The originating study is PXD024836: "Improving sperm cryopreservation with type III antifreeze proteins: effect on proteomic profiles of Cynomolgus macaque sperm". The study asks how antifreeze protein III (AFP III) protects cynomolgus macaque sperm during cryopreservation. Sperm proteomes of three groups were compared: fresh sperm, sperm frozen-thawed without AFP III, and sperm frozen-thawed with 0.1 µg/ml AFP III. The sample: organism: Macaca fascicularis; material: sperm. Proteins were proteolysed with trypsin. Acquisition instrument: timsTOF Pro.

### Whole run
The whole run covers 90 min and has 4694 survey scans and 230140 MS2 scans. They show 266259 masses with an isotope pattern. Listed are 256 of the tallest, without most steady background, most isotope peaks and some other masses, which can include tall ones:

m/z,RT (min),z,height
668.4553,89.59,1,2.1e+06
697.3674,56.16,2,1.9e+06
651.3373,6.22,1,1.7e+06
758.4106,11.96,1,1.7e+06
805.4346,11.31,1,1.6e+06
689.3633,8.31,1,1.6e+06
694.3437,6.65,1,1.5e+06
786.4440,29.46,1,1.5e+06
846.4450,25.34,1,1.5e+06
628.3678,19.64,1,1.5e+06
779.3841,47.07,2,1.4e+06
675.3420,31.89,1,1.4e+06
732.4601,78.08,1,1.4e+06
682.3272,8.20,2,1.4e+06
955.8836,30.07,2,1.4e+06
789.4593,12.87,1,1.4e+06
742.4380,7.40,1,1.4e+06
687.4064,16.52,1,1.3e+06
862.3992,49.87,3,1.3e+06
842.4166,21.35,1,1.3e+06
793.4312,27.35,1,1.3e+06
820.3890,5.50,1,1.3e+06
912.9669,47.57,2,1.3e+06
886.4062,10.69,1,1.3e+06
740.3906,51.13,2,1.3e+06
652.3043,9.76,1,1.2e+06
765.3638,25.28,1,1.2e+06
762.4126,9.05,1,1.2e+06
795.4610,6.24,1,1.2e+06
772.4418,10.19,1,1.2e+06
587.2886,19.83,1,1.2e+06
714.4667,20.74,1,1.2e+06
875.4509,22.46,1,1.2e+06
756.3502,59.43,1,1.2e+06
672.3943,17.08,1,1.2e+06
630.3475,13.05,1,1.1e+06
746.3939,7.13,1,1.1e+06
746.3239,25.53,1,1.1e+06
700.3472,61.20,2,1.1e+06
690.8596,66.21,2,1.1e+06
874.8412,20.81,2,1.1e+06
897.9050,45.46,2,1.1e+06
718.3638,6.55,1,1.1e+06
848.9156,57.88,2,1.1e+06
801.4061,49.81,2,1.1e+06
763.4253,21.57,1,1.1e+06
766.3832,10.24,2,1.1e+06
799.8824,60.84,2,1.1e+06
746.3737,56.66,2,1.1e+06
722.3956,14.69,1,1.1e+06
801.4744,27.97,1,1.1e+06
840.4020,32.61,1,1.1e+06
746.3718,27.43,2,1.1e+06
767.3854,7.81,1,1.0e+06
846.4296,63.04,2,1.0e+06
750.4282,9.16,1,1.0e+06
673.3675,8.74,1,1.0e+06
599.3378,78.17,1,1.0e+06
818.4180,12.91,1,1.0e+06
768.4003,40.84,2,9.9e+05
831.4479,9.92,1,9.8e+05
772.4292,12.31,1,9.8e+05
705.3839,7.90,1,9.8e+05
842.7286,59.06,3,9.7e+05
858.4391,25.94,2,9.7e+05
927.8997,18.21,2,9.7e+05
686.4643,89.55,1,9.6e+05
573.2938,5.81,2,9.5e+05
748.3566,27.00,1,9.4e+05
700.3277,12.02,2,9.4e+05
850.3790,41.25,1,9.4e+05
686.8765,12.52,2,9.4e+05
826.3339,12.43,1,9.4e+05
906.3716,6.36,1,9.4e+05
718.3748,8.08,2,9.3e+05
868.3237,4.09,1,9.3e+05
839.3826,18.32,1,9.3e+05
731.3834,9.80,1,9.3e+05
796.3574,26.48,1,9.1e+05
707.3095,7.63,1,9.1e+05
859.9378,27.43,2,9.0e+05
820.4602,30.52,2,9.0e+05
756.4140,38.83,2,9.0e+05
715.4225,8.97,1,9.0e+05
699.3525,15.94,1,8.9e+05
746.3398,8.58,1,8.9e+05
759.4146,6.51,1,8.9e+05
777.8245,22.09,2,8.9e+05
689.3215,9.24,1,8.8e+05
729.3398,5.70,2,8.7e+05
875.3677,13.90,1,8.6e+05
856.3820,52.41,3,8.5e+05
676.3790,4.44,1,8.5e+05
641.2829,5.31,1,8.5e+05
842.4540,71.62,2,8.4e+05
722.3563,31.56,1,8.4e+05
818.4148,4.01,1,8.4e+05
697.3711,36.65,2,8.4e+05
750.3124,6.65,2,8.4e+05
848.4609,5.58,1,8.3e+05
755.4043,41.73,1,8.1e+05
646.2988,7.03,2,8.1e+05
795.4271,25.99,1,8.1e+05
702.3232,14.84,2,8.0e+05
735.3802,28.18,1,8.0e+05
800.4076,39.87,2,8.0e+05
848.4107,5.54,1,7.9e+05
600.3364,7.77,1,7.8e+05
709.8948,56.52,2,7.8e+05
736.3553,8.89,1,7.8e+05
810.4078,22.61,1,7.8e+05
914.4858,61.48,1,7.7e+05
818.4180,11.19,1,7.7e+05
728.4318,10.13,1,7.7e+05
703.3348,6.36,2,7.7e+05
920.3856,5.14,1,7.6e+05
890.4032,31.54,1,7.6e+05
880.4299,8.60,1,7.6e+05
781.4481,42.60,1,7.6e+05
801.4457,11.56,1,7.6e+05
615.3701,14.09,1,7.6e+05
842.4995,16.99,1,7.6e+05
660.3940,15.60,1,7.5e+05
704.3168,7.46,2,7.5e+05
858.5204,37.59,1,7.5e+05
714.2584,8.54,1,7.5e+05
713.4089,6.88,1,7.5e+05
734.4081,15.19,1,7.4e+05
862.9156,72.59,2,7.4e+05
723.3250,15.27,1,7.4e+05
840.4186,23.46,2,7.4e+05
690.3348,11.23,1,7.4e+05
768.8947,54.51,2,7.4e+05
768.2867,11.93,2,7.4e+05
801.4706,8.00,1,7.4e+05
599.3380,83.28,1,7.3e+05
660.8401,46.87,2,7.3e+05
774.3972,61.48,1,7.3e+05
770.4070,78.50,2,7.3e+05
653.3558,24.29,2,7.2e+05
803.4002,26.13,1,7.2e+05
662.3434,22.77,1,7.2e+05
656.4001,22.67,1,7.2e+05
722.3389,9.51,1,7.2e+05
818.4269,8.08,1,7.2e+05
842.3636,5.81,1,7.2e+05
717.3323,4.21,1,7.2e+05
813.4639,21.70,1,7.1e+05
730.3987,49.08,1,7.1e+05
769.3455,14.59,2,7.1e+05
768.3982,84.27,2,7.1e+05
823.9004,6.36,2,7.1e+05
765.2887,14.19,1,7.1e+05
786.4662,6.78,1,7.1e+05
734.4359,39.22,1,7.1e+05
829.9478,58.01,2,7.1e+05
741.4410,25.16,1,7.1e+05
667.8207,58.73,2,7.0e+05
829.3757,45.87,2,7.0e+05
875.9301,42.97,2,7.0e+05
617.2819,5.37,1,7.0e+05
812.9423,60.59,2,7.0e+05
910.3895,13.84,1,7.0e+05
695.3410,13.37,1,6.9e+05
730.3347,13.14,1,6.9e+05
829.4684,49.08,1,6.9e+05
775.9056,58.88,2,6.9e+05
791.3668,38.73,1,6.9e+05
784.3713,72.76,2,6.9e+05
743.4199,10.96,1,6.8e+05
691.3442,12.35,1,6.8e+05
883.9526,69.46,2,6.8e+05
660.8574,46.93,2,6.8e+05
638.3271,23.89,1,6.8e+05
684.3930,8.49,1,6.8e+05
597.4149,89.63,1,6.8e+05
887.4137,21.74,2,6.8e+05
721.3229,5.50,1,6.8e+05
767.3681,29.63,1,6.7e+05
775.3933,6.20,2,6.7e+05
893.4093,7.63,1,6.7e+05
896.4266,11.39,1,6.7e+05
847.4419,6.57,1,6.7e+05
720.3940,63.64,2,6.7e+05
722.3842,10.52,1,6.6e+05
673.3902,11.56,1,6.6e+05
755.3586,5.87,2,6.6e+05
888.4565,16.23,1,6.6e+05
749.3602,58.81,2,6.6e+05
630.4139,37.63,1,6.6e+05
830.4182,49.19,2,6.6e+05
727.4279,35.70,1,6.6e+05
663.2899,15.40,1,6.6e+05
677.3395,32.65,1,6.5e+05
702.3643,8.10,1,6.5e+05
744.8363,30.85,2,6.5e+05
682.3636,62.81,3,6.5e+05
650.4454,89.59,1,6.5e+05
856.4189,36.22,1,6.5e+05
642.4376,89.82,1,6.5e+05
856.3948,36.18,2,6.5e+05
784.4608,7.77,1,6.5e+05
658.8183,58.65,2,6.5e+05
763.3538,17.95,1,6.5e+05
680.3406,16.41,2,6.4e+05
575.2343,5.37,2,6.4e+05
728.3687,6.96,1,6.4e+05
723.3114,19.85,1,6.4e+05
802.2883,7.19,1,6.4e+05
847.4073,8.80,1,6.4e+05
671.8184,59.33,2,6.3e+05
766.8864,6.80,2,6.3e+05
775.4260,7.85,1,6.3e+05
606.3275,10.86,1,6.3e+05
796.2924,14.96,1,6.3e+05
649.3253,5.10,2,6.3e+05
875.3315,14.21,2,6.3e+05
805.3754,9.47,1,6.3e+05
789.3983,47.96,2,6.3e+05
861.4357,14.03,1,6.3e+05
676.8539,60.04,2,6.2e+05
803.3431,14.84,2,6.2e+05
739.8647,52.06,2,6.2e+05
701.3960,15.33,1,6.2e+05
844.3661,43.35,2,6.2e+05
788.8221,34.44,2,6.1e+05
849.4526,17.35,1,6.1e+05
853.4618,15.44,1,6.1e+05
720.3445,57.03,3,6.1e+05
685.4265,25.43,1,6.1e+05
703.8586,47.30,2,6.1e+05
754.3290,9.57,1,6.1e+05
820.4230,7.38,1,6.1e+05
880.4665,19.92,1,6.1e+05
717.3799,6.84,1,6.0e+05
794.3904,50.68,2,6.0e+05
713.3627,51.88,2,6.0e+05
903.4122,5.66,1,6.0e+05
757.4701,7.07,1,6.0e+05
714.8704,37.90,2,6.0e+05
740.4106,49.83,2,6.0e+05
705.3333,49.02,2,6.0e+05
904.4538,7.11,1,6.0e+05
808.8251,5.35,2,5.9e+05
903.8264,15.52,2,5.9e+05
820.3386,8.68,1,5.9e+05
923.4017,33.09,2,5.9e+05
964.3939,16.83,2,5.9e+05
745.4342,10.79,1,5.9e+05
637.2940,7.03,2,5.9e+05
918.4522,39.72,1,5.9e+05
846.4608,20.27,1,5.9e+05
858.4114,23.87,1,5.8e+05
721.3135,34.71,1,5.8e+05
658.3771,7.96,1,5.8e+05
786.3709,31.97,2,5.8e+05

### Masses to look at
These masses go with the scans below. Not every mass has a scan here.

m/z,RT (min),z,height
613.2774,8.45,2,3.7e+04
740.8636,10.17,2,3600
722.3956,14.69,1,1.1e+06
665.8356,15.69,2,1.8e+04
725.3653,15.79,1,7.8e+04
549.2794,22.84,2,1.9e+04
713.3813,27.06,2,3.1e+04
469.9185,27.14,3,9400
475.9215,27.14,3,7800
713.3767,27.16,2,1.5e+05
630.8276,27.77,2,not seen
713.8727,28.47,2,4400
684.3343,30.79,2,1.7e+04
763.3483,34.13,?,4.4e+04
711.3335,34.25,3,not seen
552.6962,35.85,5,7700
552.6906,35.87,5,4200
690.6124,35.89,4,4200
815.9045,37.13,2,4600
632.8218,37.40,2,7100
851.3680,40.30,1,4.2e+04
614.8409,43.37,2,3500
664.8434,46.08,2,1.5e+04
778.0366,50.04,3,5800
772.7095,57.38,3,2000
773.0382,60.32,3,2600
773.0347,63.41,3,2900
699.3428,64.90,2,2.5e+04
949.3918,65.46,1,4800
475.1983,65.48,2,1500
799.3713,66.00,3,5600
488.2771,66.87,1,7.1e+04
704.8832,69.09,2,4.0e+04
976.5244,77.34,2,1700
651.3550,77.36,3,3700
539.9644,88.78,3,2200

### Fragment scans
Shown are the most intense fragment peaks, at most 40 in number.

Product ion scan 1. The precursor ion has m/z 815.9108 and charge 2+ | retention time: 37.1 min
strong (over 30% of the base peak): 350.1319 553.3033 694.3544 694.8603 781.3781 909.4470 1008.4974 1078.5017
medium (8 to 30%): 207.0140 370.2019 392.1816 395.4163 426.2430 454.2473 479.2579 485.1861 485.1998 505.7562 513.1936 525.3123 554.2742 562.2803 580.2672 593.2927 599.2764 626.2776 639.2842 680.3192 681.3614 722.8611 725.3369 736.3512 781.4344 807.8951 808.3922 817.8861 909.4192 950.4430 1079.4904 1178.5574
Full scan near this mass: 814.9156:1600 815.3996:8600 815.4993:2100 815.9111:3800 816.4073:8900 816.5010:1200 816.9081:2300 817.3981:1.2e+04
Sequences that fit: {"WGPLVGAVDQGTSSTR": "moderate, 70%"}
Fragment ions: 1078.50 is y11; 553.30 is b5; 694.86 is y14^2 13C; 694.35 is y14^2; 722.86 is y15^2; 681.36 is b7; 950.44 is y9; 454.25 is b4; 426.24 is a4; 736.35 is y7; 525.31 is a5

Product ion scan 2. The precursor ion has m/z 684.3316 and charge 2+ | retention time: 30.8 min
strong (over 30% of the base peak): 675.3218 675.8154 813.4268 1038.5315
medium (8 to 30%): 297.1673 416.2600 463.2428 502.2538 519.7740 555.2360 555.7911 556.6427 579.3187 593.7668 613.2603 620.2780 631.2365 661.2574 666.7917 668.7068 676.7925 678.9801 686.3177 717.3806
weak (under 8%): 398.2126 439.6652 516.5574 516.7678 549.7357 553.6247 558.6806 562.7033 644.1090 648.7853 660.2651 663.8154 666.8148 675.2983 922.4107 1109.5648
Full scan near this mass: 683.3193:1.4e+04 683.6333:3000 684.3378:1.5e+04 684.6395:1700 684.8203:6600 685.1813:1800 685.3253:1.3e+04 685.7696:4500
Sequences that fit: {"EEAPQPHYQLR": "very strong, 99%"}
Fragment ions: 813.43 is y6; 675.82 is prec-NH3^2; 675.32 is prec-H2O^2; 1038.53 is y8; 519.77 is y8^2; 579.32 is y4; 416.26 is y3; 555.24 is b5; 1109.56 is y9

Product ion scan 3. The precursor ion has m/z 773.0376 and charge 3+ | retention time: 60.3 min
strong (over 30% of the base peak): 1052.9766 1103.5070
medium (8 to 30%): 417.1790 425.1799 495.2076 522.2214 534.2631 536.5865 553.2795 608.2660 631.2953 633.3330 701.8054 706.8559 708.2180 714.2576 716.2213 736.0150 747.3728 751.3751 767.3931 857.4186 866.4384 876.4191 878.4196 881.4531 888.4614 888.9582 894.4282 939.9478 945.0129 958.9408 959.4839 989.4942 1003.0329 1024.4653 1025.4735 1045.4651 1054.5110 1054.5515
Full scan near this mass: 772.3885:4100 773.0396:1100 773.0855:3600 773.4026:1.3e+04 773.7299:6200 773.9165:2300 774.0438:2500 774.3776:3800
Sequences that fit: {"LVGMEN[Deamidated]SSSHATLIENVLMDR": "moderate, 65%"}
Fragment ions: 1052.98 is y19^2; 958.94 is y17^2; 989.49 is y8; 894.43 is y16^2; 876.42 is y7; 608.27 is b12^2; 1024.47 is y18^2; 534.26 is y4; 747.37 is y6; 939.95 is b18-H2O^2; 417.18 is int VGME; 522.22 is b10^2; 633.33 is y5

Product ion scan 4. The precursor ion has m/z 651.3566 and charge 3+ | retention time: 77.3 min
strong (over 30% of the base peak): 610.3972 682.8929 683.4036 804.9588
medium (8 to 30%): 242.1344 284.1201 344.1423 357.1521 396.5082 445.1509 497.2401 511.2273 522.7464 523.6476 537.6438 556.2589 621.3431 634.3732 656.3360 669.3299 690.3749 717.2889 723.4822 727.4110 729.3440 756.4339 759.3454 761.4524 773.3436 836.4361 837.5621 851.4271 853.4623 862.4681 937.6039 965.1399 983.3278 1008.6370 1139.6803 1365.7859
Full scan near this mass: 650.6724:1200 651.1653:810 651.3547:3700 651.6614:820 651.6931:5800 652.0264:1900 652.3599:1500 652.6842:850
Sequences that fit: {"DIDPFPQMATLLPLRPK": "very strong, 99%"}
Fragment ions: 610.40 is y5; 682.89 is y12^2; 804.96 is y14^2; 344.14 is b3; 1139.68 is y10; 723.48 is y6; 862.47 is y15^2; 937.60 is y8; 1008.64 is y9; 853.46 is y15-H2O^2; 357.15 is int PQM; 634.37 is y11^2; 756.43 is y13^2

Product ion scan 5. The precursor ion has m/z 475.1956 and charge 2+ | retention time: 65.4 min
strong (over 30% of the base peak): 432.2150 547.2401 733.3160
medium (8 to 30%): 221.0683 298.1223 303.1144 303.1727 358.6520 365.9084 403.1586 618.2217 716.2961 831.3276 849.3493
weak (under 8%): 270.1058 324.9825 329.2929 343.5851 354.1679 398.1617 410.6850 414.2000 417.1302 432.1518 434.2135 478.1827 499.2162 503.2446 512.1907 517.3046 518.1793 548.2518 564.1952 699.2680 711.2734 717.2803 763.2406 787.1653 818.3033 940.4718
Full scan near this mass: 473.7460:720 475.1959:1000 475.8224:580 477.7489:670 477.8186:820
Sequences that fit: {"TDWDEQR": "strong, 90%"}
Fragment ions: 547.24 is y4; 733.32 is y5; 432.22 is y3; 716.30 is y5-NH3; 303.17 is y2; 358.65 is y5-NH3^2; 403.16 is b3; 518.18 is b4; 414.20 is y3-H2O

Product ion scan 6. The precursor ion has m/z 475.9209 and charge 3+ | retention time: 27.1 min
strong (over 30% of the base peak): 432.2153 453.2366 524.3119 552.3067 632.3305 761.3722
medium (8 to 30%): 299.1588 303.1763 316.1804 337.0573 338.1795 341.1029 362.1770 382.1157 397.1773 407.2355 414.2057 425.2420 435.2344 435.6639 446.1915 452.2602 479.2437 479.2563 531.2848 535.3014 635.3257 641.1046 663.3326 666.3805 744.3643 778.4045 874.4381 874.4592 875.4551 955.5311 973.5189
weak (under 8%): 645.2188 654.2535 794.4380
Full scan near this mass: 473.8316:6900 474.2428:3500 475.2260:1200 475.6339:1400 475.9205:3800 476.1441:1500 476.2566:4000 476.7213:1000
Sequences that fit: {"TLTHVLETVEQR": "very strong, 99%"}
Fragment ions: 432.22 is y3; 632.33 is y5; 552.31 is b5; 524.31 is a5; 453.24 is b4; 761.37 is y6; 303.18 is y2; 875.46 is y7 13C; 874.46 is y7; 414.21 is y3-H2O; 479.26 is int HVLE; 531.28 is y4; 973.52 is y8; 338.18 is int THV; 435.23 is b4-H2O; 744.36 is y6-NH3; 316.18 is b3; 955.53 is y8-H2O; 794.44 is b7

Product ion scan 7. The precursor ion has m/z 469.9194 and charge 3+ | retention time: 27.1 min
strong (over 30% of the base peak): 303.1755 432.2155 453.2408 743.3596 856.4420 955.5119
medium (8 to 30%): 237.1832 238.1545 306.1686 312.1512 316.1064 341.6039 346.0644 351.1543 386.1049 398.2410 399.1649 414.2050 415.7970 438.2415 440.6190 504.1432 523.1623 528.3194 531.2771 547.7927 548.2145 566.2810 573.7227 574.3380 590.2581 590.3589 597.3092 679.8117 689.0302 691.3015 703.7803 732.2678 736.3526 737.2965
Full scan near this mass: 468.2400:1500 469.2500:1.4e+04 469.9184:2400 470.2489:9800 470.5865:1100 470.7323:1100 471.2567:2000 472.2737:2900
Relative to scan 6, the neutral mass is about 18.00 Da lighter. Shared peaks include scan 6's b4, y2, y3 and y4. Moved by the same mass: scan 6's y6 to 743.36, y7 to 856.44, y8 to 955.51.
Sequences that fit: {"TLTHVLET[Dehydrated]VEQR": "weak, 55%", "TLTHVLE[Dehydrated]TVEQR": "very weak, 35%"}
Positional isomers that this scan does not fully resolve.
Fragment ions (first sequence): 856.44 is y7; 432.22 is y3; 743.36 is y6; 955.51 is y8; 453.24 is b4; 303.18 is y2; 414.21 is y3-H2O; 531.28 is y4; 312.15 is int ET[Dehydrated]V; 597.31 is y10^2

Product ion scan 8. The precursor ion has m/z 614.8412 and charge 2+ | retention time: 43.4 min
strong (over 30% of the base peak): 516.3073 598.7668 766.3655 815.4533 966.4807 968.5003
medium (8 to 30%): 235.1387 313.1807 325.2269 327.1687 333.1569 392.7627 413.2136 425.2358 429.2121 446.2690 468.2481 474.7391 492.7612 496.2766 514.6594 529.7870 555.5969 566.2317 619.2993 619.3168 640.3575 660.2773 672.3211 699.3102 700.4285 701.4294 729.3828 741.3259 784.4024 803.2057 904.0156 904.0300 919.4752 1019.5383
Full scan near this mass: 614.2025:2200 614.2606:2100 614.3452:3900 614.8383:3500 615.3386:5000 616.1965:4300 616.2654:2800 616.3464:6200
Sequences that fit: {"GIDKDAIAQAVK": "weak, 55%"}
Fragment ions: 815.45 is y8; 966.48 is b10-NH3; 516.31 is y5; 700.43 is y7; 529.79 is y10^2

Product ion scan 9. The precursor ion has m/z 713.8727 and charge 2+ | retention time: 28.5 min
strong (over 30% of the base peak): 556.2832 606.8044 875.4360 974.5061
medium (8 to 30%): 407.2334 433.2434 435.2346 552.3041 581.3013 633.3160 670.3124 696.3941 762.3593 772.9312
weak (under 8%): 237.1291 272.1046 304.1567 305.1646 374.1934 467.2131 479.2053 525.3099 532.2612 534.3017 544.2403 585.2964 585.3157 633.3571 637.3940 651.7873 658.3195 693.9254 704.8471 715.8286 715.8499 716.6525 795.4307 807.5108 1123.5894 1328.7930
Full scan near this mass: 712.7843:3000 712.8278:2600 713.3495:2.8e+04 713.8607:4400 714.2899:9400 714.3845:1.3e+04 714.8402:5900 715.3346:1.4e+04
Compared with scan 6, the neutral mass is about 0.99 Da heavier. Shared peaks include scan 6's b5. Moved by the same mass: that scan's y4 to 532.26, y5 to 633.32, y6 to 762.36, y7 to 875.44, y8 to 974.51.
Sequences that fit: {"TLTHVLETVEQ[Deamidated]R": "very strong, 99%"}
Fragment ions: 875.44 is y7; 974.51 is y8; 556.28 is y9^2; 606.80 is y10^2; 552.30 is b5; 762.36 is y6; 633.32 is y5; 435.23 is b4-H2O; 1123.59 is b10; 534.30 is b5-H2O; 304.16 is y2; 532.26 is y4

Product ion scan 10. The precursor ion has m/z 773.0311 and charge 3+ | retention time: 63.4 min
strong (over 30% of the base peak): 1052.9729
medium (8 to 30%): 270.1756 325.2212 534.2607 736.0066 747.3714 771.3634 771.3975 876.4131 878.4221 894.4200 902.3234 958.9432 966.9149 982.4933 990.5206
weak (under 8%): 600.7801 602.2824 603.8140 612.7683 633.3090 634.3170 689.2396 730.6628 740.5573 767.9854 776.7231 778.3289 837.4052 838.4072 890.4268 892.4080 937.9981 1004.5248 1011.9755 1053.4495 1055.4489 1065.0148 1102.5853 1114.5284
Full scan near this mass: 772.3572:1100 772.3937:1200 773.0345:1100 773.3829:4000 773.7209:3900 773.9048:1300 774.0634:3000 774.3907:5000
Sequences that fit: {"LVGMEN[Deamidated]SSSHATLIENVLMDR": "weak, 45%"}
Fragment ions: 1052.97 is y19^2; 958.94 is y17^2; 894.42 is y16^2; 270.18 is b3; 876.41 is y7; 534.26 is y4; 747.37 is y6; 1102.59 is y9

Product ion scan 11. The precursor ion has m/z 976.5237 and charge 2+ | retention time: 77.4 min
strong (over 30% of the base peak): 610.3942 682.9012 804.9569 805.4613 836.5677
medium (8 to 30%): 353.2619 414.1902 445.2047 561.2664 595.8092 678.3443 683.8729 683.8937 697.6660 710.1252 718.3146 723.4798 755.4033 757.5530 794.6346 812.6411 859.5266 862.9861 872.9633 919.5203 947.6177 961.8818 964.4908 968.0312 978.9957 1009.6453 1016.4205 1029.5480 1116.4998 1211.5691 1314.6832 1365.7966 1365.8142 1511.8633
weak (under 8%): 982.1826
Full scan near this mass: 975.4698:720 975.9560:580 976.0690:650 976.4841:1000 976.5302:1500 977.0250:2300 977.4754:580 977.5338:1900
Same neutral mass as scan 4, at another charge and at about the same time. Recurring here: scan 4's y5, y6, y12^2 and y14^2.
Sequences that fit: {"DIDPFPQMATLLPLRPK": "strong, 90%"}
Fragment ions: 610.39 is y5; 805.46 is y14^2 13C; 804.96 is y14^2; 682.90 is y12^2; 836.57 is y7; 1211.57 is b11-H2O; 968.03 is prec-NH3^2; 723.48 is y6; 1116.50 is b10; 1511.86 is y13

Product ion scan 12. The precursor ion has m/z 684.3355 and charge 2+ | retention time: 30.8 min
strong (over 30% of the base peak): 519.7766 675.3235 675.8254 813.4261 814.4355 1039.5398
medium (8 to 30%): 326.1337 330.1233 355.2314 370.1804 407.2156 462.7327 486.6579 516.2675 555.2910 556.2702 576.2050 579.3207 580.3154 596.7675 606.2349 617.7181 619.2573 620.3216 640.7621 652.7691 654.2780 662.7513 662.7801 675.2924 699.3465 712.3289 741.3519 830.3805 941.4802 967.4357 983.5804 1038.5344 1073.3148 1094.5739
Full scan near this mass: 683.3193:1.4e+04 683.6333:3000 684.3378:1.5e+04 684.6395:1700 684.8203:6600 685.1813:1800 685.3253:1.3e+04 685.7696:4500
The same precursor as scan 2 and at about the same time. Recurring here: that scan's y4, y6, y8 and y8^2.
Sequences that fit: {"EEAPQPHYQLR": "very strong, 98%"}
Fragment ions: 814.44 is y6 13C; 813.43 is y6; 675.83 is prec-NH3^2; 675.32 is prec-H2O^2; 519.78 is y8^2; 555.29 is y9^2; 1038.53 is y8; 579.32 is y4; 407.22 is y6^2; 462.73 is y7-NH3^2; 330.12 is b3; 941.48 is y7; 699.35 is y5-NH3

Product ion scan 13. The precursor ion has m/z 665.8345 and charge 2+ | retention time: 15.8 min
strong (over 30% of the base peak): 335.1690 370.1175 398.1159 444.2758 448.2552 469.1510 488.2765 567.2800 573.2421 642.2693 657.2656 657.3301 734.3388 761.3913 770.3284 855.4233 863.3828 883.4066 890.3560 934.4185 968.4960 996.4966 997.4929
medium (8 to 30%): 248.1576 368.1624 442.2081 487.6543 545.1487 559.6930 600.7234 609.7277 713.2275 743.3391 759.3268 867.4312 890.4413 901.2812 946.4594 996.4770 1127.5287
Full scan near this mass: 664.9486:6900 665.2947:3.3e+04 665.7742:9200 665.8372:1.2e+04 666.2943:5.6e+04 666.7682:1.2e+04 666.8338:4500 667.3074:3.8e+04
Sequences that fit: {"NNRPC[Carbamidomethyl]QILMGK": "very strong, 99%"}
Fragment ions: 883.41 is b7; 335.17 is y3; 997.49 is b8 13C; 996.50 is b8; 642.27 is b5; 770.33 is b6; 448.26 is y4; 968.50 is a8; 1127.53 is b9; 368.16 is b3-NH3; 946.46 is y8; 442.21 is b7^2

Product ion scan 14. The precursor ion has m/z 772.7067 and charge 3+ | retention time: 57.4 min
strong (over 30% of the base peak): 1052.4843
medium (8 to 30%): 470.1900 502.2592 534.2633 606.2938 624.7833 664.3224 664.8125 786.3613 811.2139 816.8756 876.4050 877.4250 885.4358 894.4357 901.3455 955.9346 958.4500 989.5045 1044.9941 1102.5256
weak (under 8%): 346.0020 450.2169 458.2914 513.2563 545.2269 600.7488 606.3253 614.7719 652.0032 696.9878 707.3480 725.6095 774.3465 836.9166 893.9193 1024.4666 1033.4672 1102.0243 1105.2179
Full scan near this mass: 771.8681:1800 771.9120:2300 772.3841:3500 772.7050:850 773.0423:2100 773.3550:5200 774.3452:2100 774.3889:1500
Sequences that fit: {"LVGMENSSSHATLIENVLMDR": "strong, 90%"}
Fragment ions: 1052.48 is y19^2; 534.26 is y4; 989.50 is y8; 664.32 is b13^2; 1102.53 is y20^2 13C; 958.45 is y17^2; 885.44 is y16-NH3^2; 1024.47 is b10-H2O; 1102.02 is y20^2; 836.92 is y15^2

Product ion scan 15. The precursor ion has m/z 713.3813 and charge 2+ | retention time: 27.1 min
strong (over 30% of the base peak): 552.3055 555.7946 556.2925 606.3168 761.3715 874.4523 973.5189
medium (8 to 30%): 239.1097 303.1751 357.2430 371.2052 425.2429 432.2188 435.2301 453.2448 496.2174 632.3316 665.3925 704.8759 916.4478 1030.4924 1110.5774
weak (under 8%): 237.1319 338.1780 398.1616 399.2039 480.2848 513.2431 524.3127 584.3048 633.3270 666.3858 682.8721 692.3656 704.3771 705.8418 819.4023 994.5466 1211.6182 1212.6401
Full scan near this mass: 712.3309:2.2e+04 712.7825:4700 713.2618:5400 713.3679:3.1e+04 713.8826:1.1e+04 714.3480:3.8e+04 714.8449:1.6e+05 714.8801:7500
Same neutral mass as scan 6, in a different charge state and at about the same time. Shared peaks include that scan's b4, b5, y2, y3, y5, y6, y7 and y8.
Sequences that fit: {"TLTHVLETVEQR": "very strong, 99%"}
Fragment ions: 874.45 is y7; 973.52 is y8; 552.31 is b5; 606.32 is y10^2; 556.29 is y9^2 13C; 555.79 is y9^2; 761.37 is y6; 1110.58 is y9; 704.88 is prec-NH3^2; 632.33 is y5; 453.24 is b4; 303.18 is y2; 432.22 is y3; 435.23 is b4-H2O; 665.39 is b6; 239.11 is int TH; 338.18 is int THV; 524.31 is a5; 994.55 is b9; 704.38 is prec-H2O^2; 1211.62 is y10; 237.13 is int HV

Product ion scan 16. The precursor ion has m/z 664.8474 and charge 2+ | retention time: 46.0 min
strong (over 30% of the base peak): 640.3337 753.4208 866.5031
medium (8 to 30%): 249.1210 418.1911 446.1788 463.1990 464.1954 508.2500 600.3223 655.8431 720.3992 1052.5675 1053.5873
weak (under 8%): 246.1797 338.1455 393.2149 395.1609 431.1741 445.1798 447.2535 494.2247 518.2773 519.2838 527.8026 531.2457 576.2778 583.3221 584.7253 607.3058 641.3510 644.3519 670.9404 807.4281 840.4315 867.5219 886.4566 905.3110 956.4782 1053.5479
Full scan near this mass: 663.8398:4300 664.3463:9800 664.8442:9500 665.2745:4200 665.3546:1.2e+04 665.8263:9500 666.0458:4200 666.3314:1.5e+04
Sequences that fit: {"EFWLLGHAEVK": "very strong, 99%"}
Fragment ions: 640.33 is y6; 753.42 is y7; 866.50 is y8; 655.84 is prec-H2O^2; 249.12 is a2; 1052.57 is y9; 463.20 is b3; 600.32 is y10^2; 583.32 is y5; 445.18 is b3-H2O; 246.18 is y2; 518.28 is y9-NH3^2; 576.28 is b4; 338.15 is int HAE

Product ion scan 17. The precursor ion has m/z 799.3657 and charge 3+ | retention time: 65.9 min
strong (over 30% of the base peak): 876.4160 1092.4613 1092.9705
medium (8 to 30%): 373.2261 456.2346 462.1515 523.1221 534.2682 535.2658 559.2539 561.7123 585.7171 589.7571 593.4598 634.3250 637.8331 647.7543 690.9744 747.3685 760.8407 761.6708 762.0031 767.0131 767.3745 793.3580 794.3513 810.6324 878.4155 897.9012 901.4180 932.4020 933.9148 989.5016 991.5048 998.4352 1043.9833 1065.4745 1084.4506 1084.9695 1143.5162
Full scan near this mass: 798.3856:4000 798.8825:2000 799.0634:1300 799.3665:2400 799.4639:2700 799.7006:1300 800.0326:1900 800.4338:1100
Sequences that fit: {"LVGMENSSS[Phospho]HATLIENVLMDR": "very weak, 30%", "LVGMENSS[Phospho]SHATLIENVLMDR": "very weak, 30%", "LVGMENS[Phospho]SSHATLIENVLMDR": "very weak, 20%", "LVGMENSSSHAT[Phospho]LIENVLMDR": "very weak, 5%"}
Positional isomers that this scan does not fully resolve.
Fragment ions (first sequence): 1092.97 is y19^2 13C; 1092.46 is y19^2; 876.42 is y7; 793.36 is prec-H2O^3; 762.00 is y20^3 13C; 534.27 is y4; 760.84 is b14^2; 998.44 is y17^2; 747.37 is y6; 647.75 is b12^2; 761.67 is y20^3; 637.83 is y11^2; 933.91 is y16^2; 561.71 is b10^2; 989.50 is y8

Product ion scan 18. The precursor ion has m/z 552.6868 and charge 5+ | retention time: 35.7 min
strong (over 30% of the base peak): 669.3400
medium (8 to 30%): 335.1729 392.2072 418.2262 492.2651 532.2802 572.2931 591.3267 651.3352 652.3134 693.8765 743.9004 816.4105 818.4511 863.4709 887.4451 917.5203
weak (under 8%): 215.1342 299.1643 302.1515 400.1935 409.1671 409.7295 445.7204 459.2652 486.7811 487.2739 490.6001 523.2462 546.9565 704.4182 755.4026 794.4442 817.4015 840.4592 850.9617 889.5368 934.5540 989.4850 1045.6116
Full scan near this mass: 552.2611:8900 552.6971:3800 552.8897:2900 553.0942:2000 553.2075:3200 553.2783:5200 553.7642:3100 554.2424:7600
Sequences that fit: {"RPTHVINVKPNETVWTAFPYRPH": "very strong, 99%"}
Fragment ions: 669.34 is y5; 572.29 is y4; 917.52 is b8; 591.33 is b5; 492.27 is b4; 743.90 is b13^2; 887.45 is y7; 335.17 is y5^2; 652.31 is y5-NH3; 818.45 is b7; 816.41 is y6; 392.21 is y3-NH3; 459.27 is b8^2; 1045.61 is b9; 400.19 is y6-NH3^2; 409.73 is b7^2; 704.42 is b6

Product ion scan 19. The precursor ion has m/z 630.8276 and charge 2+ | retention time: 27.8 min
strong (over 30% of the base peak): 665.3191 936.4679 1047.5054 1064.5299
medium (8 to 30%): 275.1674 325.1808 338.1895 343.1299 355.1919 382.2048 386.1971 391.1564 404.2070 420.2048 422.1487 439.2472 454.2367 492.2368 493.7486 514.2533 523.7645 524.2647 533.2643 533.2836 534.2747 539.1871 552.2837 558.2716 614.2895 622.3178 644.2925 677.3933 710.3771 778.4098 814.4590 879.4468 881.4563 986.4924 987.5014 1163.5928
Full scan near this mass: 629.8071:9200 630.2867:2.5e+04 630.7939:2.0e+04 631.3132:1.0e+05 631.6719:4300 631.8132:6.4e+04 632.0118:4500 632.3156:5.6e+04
Sequences that fit: {"PVQGTINFEQK": "very strong, 99%"}
Fragment ions: 936.47 is y8; 1064.53 is y9; 665.32 is y5; 1047.51 is y9-NH3; 879.45 is y7; 778.41 is y6; 1163.59 is y10; 987.50 is b9 13C; 986.49 is b9; 404.21 is y3; 710.38 is b7; 325.18 is b3; 622.32 is prec-NH3^2; 524.26 is y9-H2O^2 13C; 275.17 is y2; 391.16 is int NFE; 523.76 is y9-H2O^2; 386.20 is y3-H2O; 533.26 is y4-H2O; 382.20 is b4

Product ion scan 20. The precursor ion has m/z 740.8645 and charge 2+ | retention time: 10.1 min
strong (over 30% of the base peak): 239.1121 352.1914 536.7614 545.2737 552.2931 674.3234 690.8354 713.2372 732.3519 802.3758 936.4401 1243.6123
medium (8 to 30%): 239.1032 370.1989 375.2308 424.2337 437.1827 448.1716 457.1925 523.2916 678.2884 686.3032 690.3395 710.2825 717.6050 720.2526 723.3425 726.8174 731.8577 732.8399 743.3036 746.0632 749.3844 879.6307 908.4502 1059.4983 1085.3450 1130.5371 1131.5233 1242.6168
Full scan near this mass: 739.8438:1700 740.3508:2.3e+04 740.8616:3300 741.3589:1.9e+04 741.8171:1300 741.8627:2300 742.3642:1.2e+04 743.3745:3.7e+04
Sequences that fit: {"THLAQQQEPWSR": "very strong, 99%"}
Fragment ions: 352.19 is b3; 545.27 is y4; 239.11 is b2; 732.35 is prec-NH3^2; 936.44 is b8; 802.38 is y6; 1243.61 is y10 13C; 674.32 is y5; 690.34 is y11^2; 1242.62 is y10; 731.86 is prec-H2O^2; 908.45 is a8

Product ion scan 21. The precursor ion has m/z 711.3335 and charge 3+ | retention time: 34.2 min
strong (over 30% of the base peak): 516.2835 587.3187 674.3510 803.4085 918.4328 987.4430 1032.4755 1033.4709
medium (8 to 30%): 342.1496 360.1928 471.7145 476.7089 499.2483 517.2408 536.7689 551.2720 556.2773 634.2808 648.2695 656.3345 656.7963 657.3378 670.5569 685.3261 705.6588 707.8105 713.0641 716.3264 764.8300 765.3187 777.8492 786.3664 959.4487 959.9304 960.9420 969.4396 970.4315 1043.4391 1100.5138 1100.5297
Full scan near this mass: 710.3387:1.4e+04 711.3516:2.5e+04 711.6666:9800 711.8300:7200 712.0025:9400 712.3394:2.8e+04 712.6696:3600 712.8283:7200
Sequences that fit: {"LTGFHETSNINDFS[Dehydrated]AGVANR": "moderate, 65%", "LTGFHETSNIND[Dehydrated]FSAGVANR": "very weak, 5%"}
Positional isomers that this scan does not fully resolve.
Fragment ions (first sequence): 516.28 is y5; 987.44 is b9; 587.32 is y6; 918.43 is y9; 1032.48 is y10; 803.41 is y8; 685.33 is b6; 360.19 is y3; 786.37 is b7; 705.66 is prec-NH3^3; 556.28 is b5; 656.80 is b12-NH3^2; 970.43 is b9-NH3; 1100.53 is b10; 656.33 is y7; 959.45 is y18^2; 499.25 is y5-NH3; 342.15 is int GFH; 764.83 is b14-NH3^2; 969.44 is b9-H2O

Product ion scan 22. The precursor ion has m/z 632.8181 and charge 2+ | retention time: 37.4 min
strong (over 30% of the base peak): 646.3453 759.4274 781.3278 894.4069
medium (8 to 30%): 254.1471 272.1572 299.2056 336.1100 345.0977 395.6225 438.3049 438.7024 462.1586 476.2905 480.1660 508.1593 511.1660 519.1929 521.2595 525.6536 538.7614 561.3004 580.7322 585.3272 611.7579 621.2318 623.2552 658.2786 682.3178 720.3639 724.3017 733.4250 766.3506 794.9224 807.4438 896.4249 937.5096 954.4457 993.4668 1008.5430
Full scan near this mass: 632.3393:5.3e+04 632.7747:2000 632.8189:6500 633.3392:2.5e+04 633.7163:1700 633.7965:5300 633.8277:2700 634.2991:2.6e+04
Sequences that fit: {"VATVLGTMEMGR": "strong, 90%"}
Fragment ions: 894.41 is y8; 781.33 is y7; 993.47 is y9; 724.30 is y6; 254.15 is b3-H2O; 623.26 is y5; 438.70 is y8-H2O^2; 538.76 is y10-H2O^2; 272.16 is b3

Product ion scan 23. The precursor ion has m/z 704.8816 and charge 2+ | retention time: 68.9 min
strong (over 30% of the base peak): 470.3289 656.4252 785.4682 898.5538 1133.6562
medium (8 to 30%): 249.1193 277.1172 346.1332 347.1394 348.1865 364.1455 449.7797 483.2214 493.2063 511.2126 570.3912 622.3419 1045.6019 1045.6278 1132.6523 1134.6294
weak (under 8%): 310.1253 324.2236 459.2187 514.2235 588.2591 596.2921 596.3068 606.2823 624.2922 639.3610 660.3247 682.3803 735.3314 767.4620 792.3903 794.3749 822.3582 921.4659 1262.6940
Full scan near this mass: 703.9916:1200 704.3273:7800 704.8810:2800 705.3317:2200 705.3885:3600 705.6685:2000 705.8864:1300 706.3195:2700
Sequences that fit: {"FESFIESVPLLK": "very strong, 99%"}
Fragment ions: 785.47 is y7; 898.55 is y8; 470.33 is y4; 656.43 is y6; 1133.66 is y10 13C; 277.12 is b2; 249.12 is a2; 1132.65 is y10; 364.15 is b3; 511.21 is b4; 483.22 is a4; 493.21 is b4-H2O; 348.19 is int SFI; 346.13 is b3-H2O; 622.34 is y11-H2O^2; 449.78 is y8^2; 1045.63 is y9; 324.22 is int PLL; 767.46 is y7-H2O; 606.28 is b5-H2O; 624.29 is b5; 822.36 is b7-H2O; 735.33 is b6-H2O

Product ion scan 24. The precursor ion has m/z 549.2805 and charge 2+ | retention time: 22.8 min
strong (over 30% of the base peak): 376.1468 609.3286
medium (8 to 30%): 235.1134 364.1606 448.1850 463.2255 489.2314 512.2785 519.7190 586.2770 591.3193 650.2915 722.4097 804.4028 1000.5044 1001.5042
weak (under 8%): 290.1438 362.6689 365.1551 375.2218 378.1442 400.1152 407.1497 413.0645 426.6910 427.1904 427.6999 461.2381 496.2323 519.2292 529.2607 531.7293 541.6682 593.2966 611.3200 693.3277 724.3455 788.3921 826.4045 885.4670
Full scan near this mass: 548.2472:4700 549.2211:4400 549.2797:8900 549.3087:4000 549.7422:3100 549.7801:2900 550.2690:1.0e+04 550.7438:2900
Sequences that fit: {"PDYIPHEVK": "very strong, 99%"}
Fragment ions: 609.33 is y5; 376.15 is b3; 1001.50 is y8 13C; 512.28 is y4; 1000.50 is y8; 463.23 is int PHEV; 364.16 is int PHE; 722.41 is y6; 591.32 is y5-H2O; 586.28 is b5; 489.23 is b4; 426.69 is b7^2; 461.24 is a4; 885.47 is y7; 375.22 is y3

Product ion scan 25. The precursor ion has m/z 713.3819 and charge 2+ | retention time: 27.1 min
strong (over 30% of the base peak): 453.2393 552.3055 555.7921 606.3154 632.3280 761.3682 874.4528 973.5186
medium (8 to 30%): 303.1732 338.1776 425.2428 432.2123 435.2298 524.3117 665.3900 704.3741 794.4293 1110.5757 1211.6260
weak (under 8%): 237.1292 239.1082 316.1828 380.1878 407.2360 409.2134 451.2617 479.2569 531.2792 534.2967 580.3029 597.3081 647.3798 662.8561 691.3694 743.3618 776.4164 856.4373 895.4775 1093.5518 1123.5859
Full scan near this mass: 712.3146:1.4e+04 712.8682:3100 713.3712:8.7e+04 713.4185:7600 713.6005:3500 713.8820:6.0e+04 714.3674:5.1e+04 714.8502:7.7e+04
The same precursor as scan 15 and at about the same time. Recurring here: that scan's y5, y6, y7, y8, y9, y9^2, y10 and y10^2.
Sequences that fit: {"TLTHVLETVEQR": "very strong, 99%"}
Fragment ions: 874.45 is y7; 973.52 is y8; 606.32 is y10^2; 555.79 is y9^2; 552.31 is b5; 761.37 is y6; 453.24 is b4; 632.33 is y5; 704.37 is prec-H2O^2; 303.17 is y2; 1110.58 is y9; 524.31 is a5; 425.24 is a4; 665.39 is b6; 794.43 is b7; 435.23 is b4-H2O; 1211.63 is y10; 432.21 is y3; 338.18 is int THV; 531.28 is y4; 662.86 is y11^2; 534.30 is b5-H2O; 479.26 is int HVLE; 316.18 is b3; 597.31 is y10-H2O^2; 856.44 is y7-H2O; 451.26 is int LTHV; 1123.59 is b10; 647.38 is b6-H2O; 895.48 is b8; 776.42 is b7-H2O; 743.36 is y6-H2O; 237.13 is int HV; 1093.55 is y9-NH3

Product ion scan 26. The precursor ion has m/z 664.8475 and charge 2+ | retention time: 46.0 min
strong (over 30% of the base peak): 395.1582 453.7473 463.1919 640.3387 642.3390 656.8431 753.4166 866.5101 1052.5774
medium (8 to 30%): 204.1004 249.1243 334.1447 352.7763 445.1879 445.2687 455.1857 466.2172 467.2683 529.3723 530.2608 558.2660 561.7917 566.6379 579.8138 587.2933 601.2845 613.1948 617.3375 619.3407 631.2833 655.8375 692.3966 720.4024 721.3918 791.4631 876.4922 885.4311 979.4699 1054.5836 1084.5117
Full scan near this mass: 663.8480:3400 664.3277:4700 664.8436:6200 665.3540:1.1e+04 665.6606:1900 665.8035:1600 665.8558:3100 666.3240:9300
The same precursor as scan 16 and at about the same time. Recurring here: that scan's b3, y6, y7 and y9.
Sequences that fit: {"EFWLLGHAEVK": "strong, 90%"}
Fragment ions: 640.34 is y6; 753.42 is y7; 463.19 is b3; 1052.58 is y9; 655.84 is prec-H2O^2; 249.12 is a2; 558.27 is b4-H2O

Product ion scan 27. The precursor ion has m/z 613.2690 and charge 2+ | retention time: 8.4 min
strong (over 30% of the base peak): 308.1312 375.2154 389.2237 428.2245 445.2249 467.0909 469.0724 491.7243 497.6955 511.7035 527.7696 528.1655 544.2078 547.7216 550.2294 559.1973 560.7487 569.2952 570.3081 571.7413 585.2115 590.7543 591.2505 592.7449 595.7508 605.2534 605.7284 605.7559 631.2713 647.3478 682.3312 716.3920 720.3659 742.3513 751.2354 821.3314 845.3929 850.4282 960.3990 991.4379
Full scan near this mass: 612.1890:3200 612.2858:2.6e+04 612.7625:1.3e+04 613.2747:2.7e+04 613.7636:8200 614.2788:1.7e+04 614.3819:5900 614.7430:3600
Sequences that fit: no confident match

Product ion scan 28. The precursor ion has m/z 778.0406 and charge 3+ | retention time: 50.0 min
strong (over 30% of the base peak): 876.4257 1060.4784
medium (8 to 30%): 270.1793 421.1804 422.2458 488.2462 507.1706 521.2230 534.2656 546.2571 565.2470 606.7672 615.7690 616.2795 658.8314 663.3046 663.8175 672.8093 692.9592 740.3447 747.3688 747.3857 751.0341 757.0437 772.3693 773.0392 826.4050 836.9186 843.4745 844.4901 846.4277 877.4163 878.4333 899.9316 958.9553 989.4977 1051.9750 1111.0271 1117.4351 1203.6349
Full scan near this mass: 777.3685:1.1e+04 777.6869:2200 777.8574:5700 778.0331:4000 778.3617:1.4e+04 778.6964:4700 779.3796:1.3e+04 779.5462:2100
Compared with scan 14, this peptide measures about 16.00 Da heavier. Recurring here: scan 14's y4, y8 and y15^2. Shifted by that mass, divided by the ion's charge: that scan's y19^2 to 1060.48.
Sequences that fit: {"LVGM[Oxidation]ENSSSHATLIENVLMDR": "very strong, 99%"}
Fragment ions: 1060.48 is y19^2; 876.43 is y7; 421.18 is y3; 1051.98 is y19-NH3^2; 534.27 is y4; 989.50 is y8; 740.34 is y20^3; 606.77 is b12-H2O^2; 1203.63 is y10; 565.25 is b11^2; 615.77 is b12^2; 663.30 is b13-H2O^2; 546.26 is b5; 772.37 is prec-NH3^3; 270.18 is b3; 836.92 is y15^2; 899.93 is b17^2; 747.39 is y6; 521.22 is b10-NH3^2

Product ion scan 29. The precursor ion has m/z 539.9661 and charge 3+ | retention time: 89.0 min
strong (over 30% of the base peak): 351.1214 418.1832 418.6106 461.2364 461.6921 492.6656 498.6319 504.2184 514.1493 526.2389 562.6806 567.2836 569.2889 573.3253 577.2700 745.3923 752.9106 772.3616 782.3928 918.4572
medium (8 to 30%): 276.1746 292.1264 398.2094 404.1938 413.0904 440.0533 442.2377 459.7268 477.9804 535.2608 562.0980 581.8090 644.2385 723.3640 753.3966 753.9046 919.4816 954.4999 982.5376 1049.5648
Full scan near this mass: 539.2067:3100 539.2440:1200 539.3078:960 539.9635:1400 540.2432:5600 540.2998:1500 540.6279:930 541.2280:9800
Sequences that fit: none found

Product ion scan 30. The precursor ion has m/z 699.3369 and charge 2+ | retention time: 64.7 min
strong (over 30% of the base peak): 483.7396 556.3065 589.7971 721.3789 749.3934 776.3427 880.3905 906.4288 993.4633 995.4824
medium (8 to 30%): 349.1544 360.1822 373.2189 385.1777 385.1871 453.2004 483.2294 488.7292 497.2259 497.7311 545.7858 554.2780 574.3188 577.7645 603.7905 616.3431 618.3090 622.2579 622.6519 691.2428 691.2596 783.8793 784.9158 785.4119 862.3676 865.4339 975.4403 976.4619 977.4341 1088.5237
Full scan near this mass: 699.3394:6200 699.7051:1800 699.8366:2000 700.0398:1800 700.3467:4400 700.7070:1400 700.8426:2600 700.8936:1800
Sequences that fit: {"LPYVTMGSGSLAAM": "weak, 50%"}
Fragment ions: 993.46 is b10; 906.43 is b9; 556.31 is b5-H2O; 1088.52 is b11-H2O; 574.32 is b5

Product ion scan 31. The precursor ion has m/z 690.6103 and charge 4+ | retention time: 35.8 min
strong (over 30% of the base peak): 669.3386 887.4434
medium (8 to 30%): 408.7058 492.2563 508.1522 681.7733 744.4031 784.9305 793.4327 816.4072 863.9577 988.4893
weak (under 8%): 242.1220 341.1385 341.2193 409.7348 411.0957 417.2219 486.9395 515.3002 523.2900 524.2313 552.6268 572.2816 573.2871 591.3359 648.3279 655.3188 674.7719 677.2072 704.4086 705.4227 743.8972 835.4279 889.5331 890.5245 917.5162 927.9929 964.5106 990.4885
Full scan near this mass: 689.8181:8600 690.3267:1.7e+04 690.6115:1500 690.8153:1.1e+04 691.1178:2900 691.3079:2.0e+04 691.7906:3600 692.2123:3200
Same neutral mass as scan 18, at another charge and at about the same time. The peaks in common include scan 18's b5, b6, b7^2, b8, b13^2, y5, y6 and y7.
Sequences that fit: {"RPTHVINVKPNETVWTAFPYRPH": "very strong, 99%"}
Fragment ions: 669.34 is y5; 887.44 is y7; 816.41 is y6; 793.43 is b14^2; 988.49 is y8; 408.71 is y6^2; 492.26 is b4; 784.93 is b14-NH3^2; 704.41 is b6; 409.73 is b7^2; 917.52 is b8; 572.28 is y14^3; 417.22 is int PYR; 591.34 is b5; 743.90 is b13^2; 927.99 is b16-H2O^2

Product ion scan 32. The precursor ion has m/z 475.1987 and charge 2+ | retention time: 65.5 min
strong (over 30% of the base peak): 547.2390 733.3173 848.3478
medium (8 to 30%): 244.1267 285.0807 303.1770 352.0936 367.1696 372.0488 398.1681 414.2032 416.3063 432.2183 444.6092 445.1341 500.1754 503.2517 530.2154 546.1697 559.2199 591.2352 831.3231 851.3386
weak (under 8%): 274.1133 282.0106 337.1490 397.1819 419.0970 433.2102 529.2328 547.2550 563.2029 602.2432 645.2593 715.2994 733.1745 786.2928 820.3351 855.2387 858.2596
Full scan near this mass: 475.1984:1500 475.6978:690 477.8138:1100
Same precursor as scan 5 and at about the same time. Shared peaks include that scan's y2, y3 and y5.
Sequences that fit: {"TDWDEQR": "very strong, 99%"}
Fragment ions: 733.32 is y5; 848.35 is y6; 432.22 is y3; 530.22 is y4-NH3; 303.18 is y2; 367.17 is y5^2; 414.20 is y3-H2O; 500.18 is b4-H2O; 831.32 is y6-NH3; 547.26 is y4; 529.23 is y4-H2O

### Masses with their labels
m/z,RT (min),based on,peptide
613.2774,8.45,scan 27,unlabelled
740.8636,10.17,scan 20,THLAQQQEPWSR
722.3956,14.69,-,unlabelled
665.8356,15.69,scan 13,NNRPC[Carbamidomethyl]QILMGK
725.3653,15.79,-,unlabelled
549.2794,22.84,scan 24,PDYIPHEVK
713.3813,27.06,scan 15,TLTHVLETVEQR
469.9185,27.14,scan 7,TLTHVLET[Dehydrated]VEQR (site uncertain)
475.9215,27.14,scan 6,TLTHVLETVEQR
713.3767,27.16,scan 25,TLTHVLETVEQR
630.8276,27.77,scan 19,PVQGTINFEQK
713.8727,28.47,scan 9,TLTHVLETVEQ[Deamidated]R
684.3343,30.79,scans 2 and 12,EEAPQPHYQLR
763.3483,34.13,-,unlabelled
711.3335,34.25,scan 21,LTGFHETSNINDFS[Dehydrated]AGVANR (uncertain)
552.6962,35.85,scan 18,RPTHVINVKPNETVWTAFPYRPH
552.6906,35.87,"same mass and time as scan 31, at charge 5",RPTHVINVKPNETVWTAFPYRPH
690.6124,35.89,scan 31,RPTHVINVKPNETVWTAFPYRPH
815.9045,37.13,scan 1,WGPLVGAVDQGTSSTR (uncertain)
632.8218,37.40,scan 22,VATVLGTMEMGR
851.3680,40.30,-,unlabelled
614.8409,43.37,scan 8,GIDKDAIAQAVK (uncertain)
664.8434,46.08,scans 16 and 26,EFWLLGHAEVK
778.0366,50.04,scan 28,LVGM[Oxidation]ENSSSHATLIENVLMDR
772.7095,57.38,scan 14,LVGMENSSSHATLIENVLMDR
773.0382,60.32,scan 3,LVGMEN[Deamidated]SSSHATLIENVLMDR (uncertain)
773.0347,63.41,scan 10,LVGMEN[Deamidated]SSSHATLIENVLMDR (only a guess)
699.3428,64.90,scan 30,LPYVTMGSGSLAAM (only a guess)
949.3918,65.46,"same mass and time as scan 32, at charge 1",TDWDEQR
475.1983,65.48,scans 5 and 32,TDWDEQR
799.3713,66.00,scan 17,LVGMENSSS[Phospho]HATLIENVLMDR (site uncertain)
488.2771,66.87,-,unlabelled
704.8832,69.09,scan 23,FESFIESVPLLK
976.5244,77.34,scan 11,DIDPFPQMATLLPLRPK
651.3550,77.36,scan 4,DIDPFPQMATLLPLRPK
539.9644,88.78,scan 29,unlabelled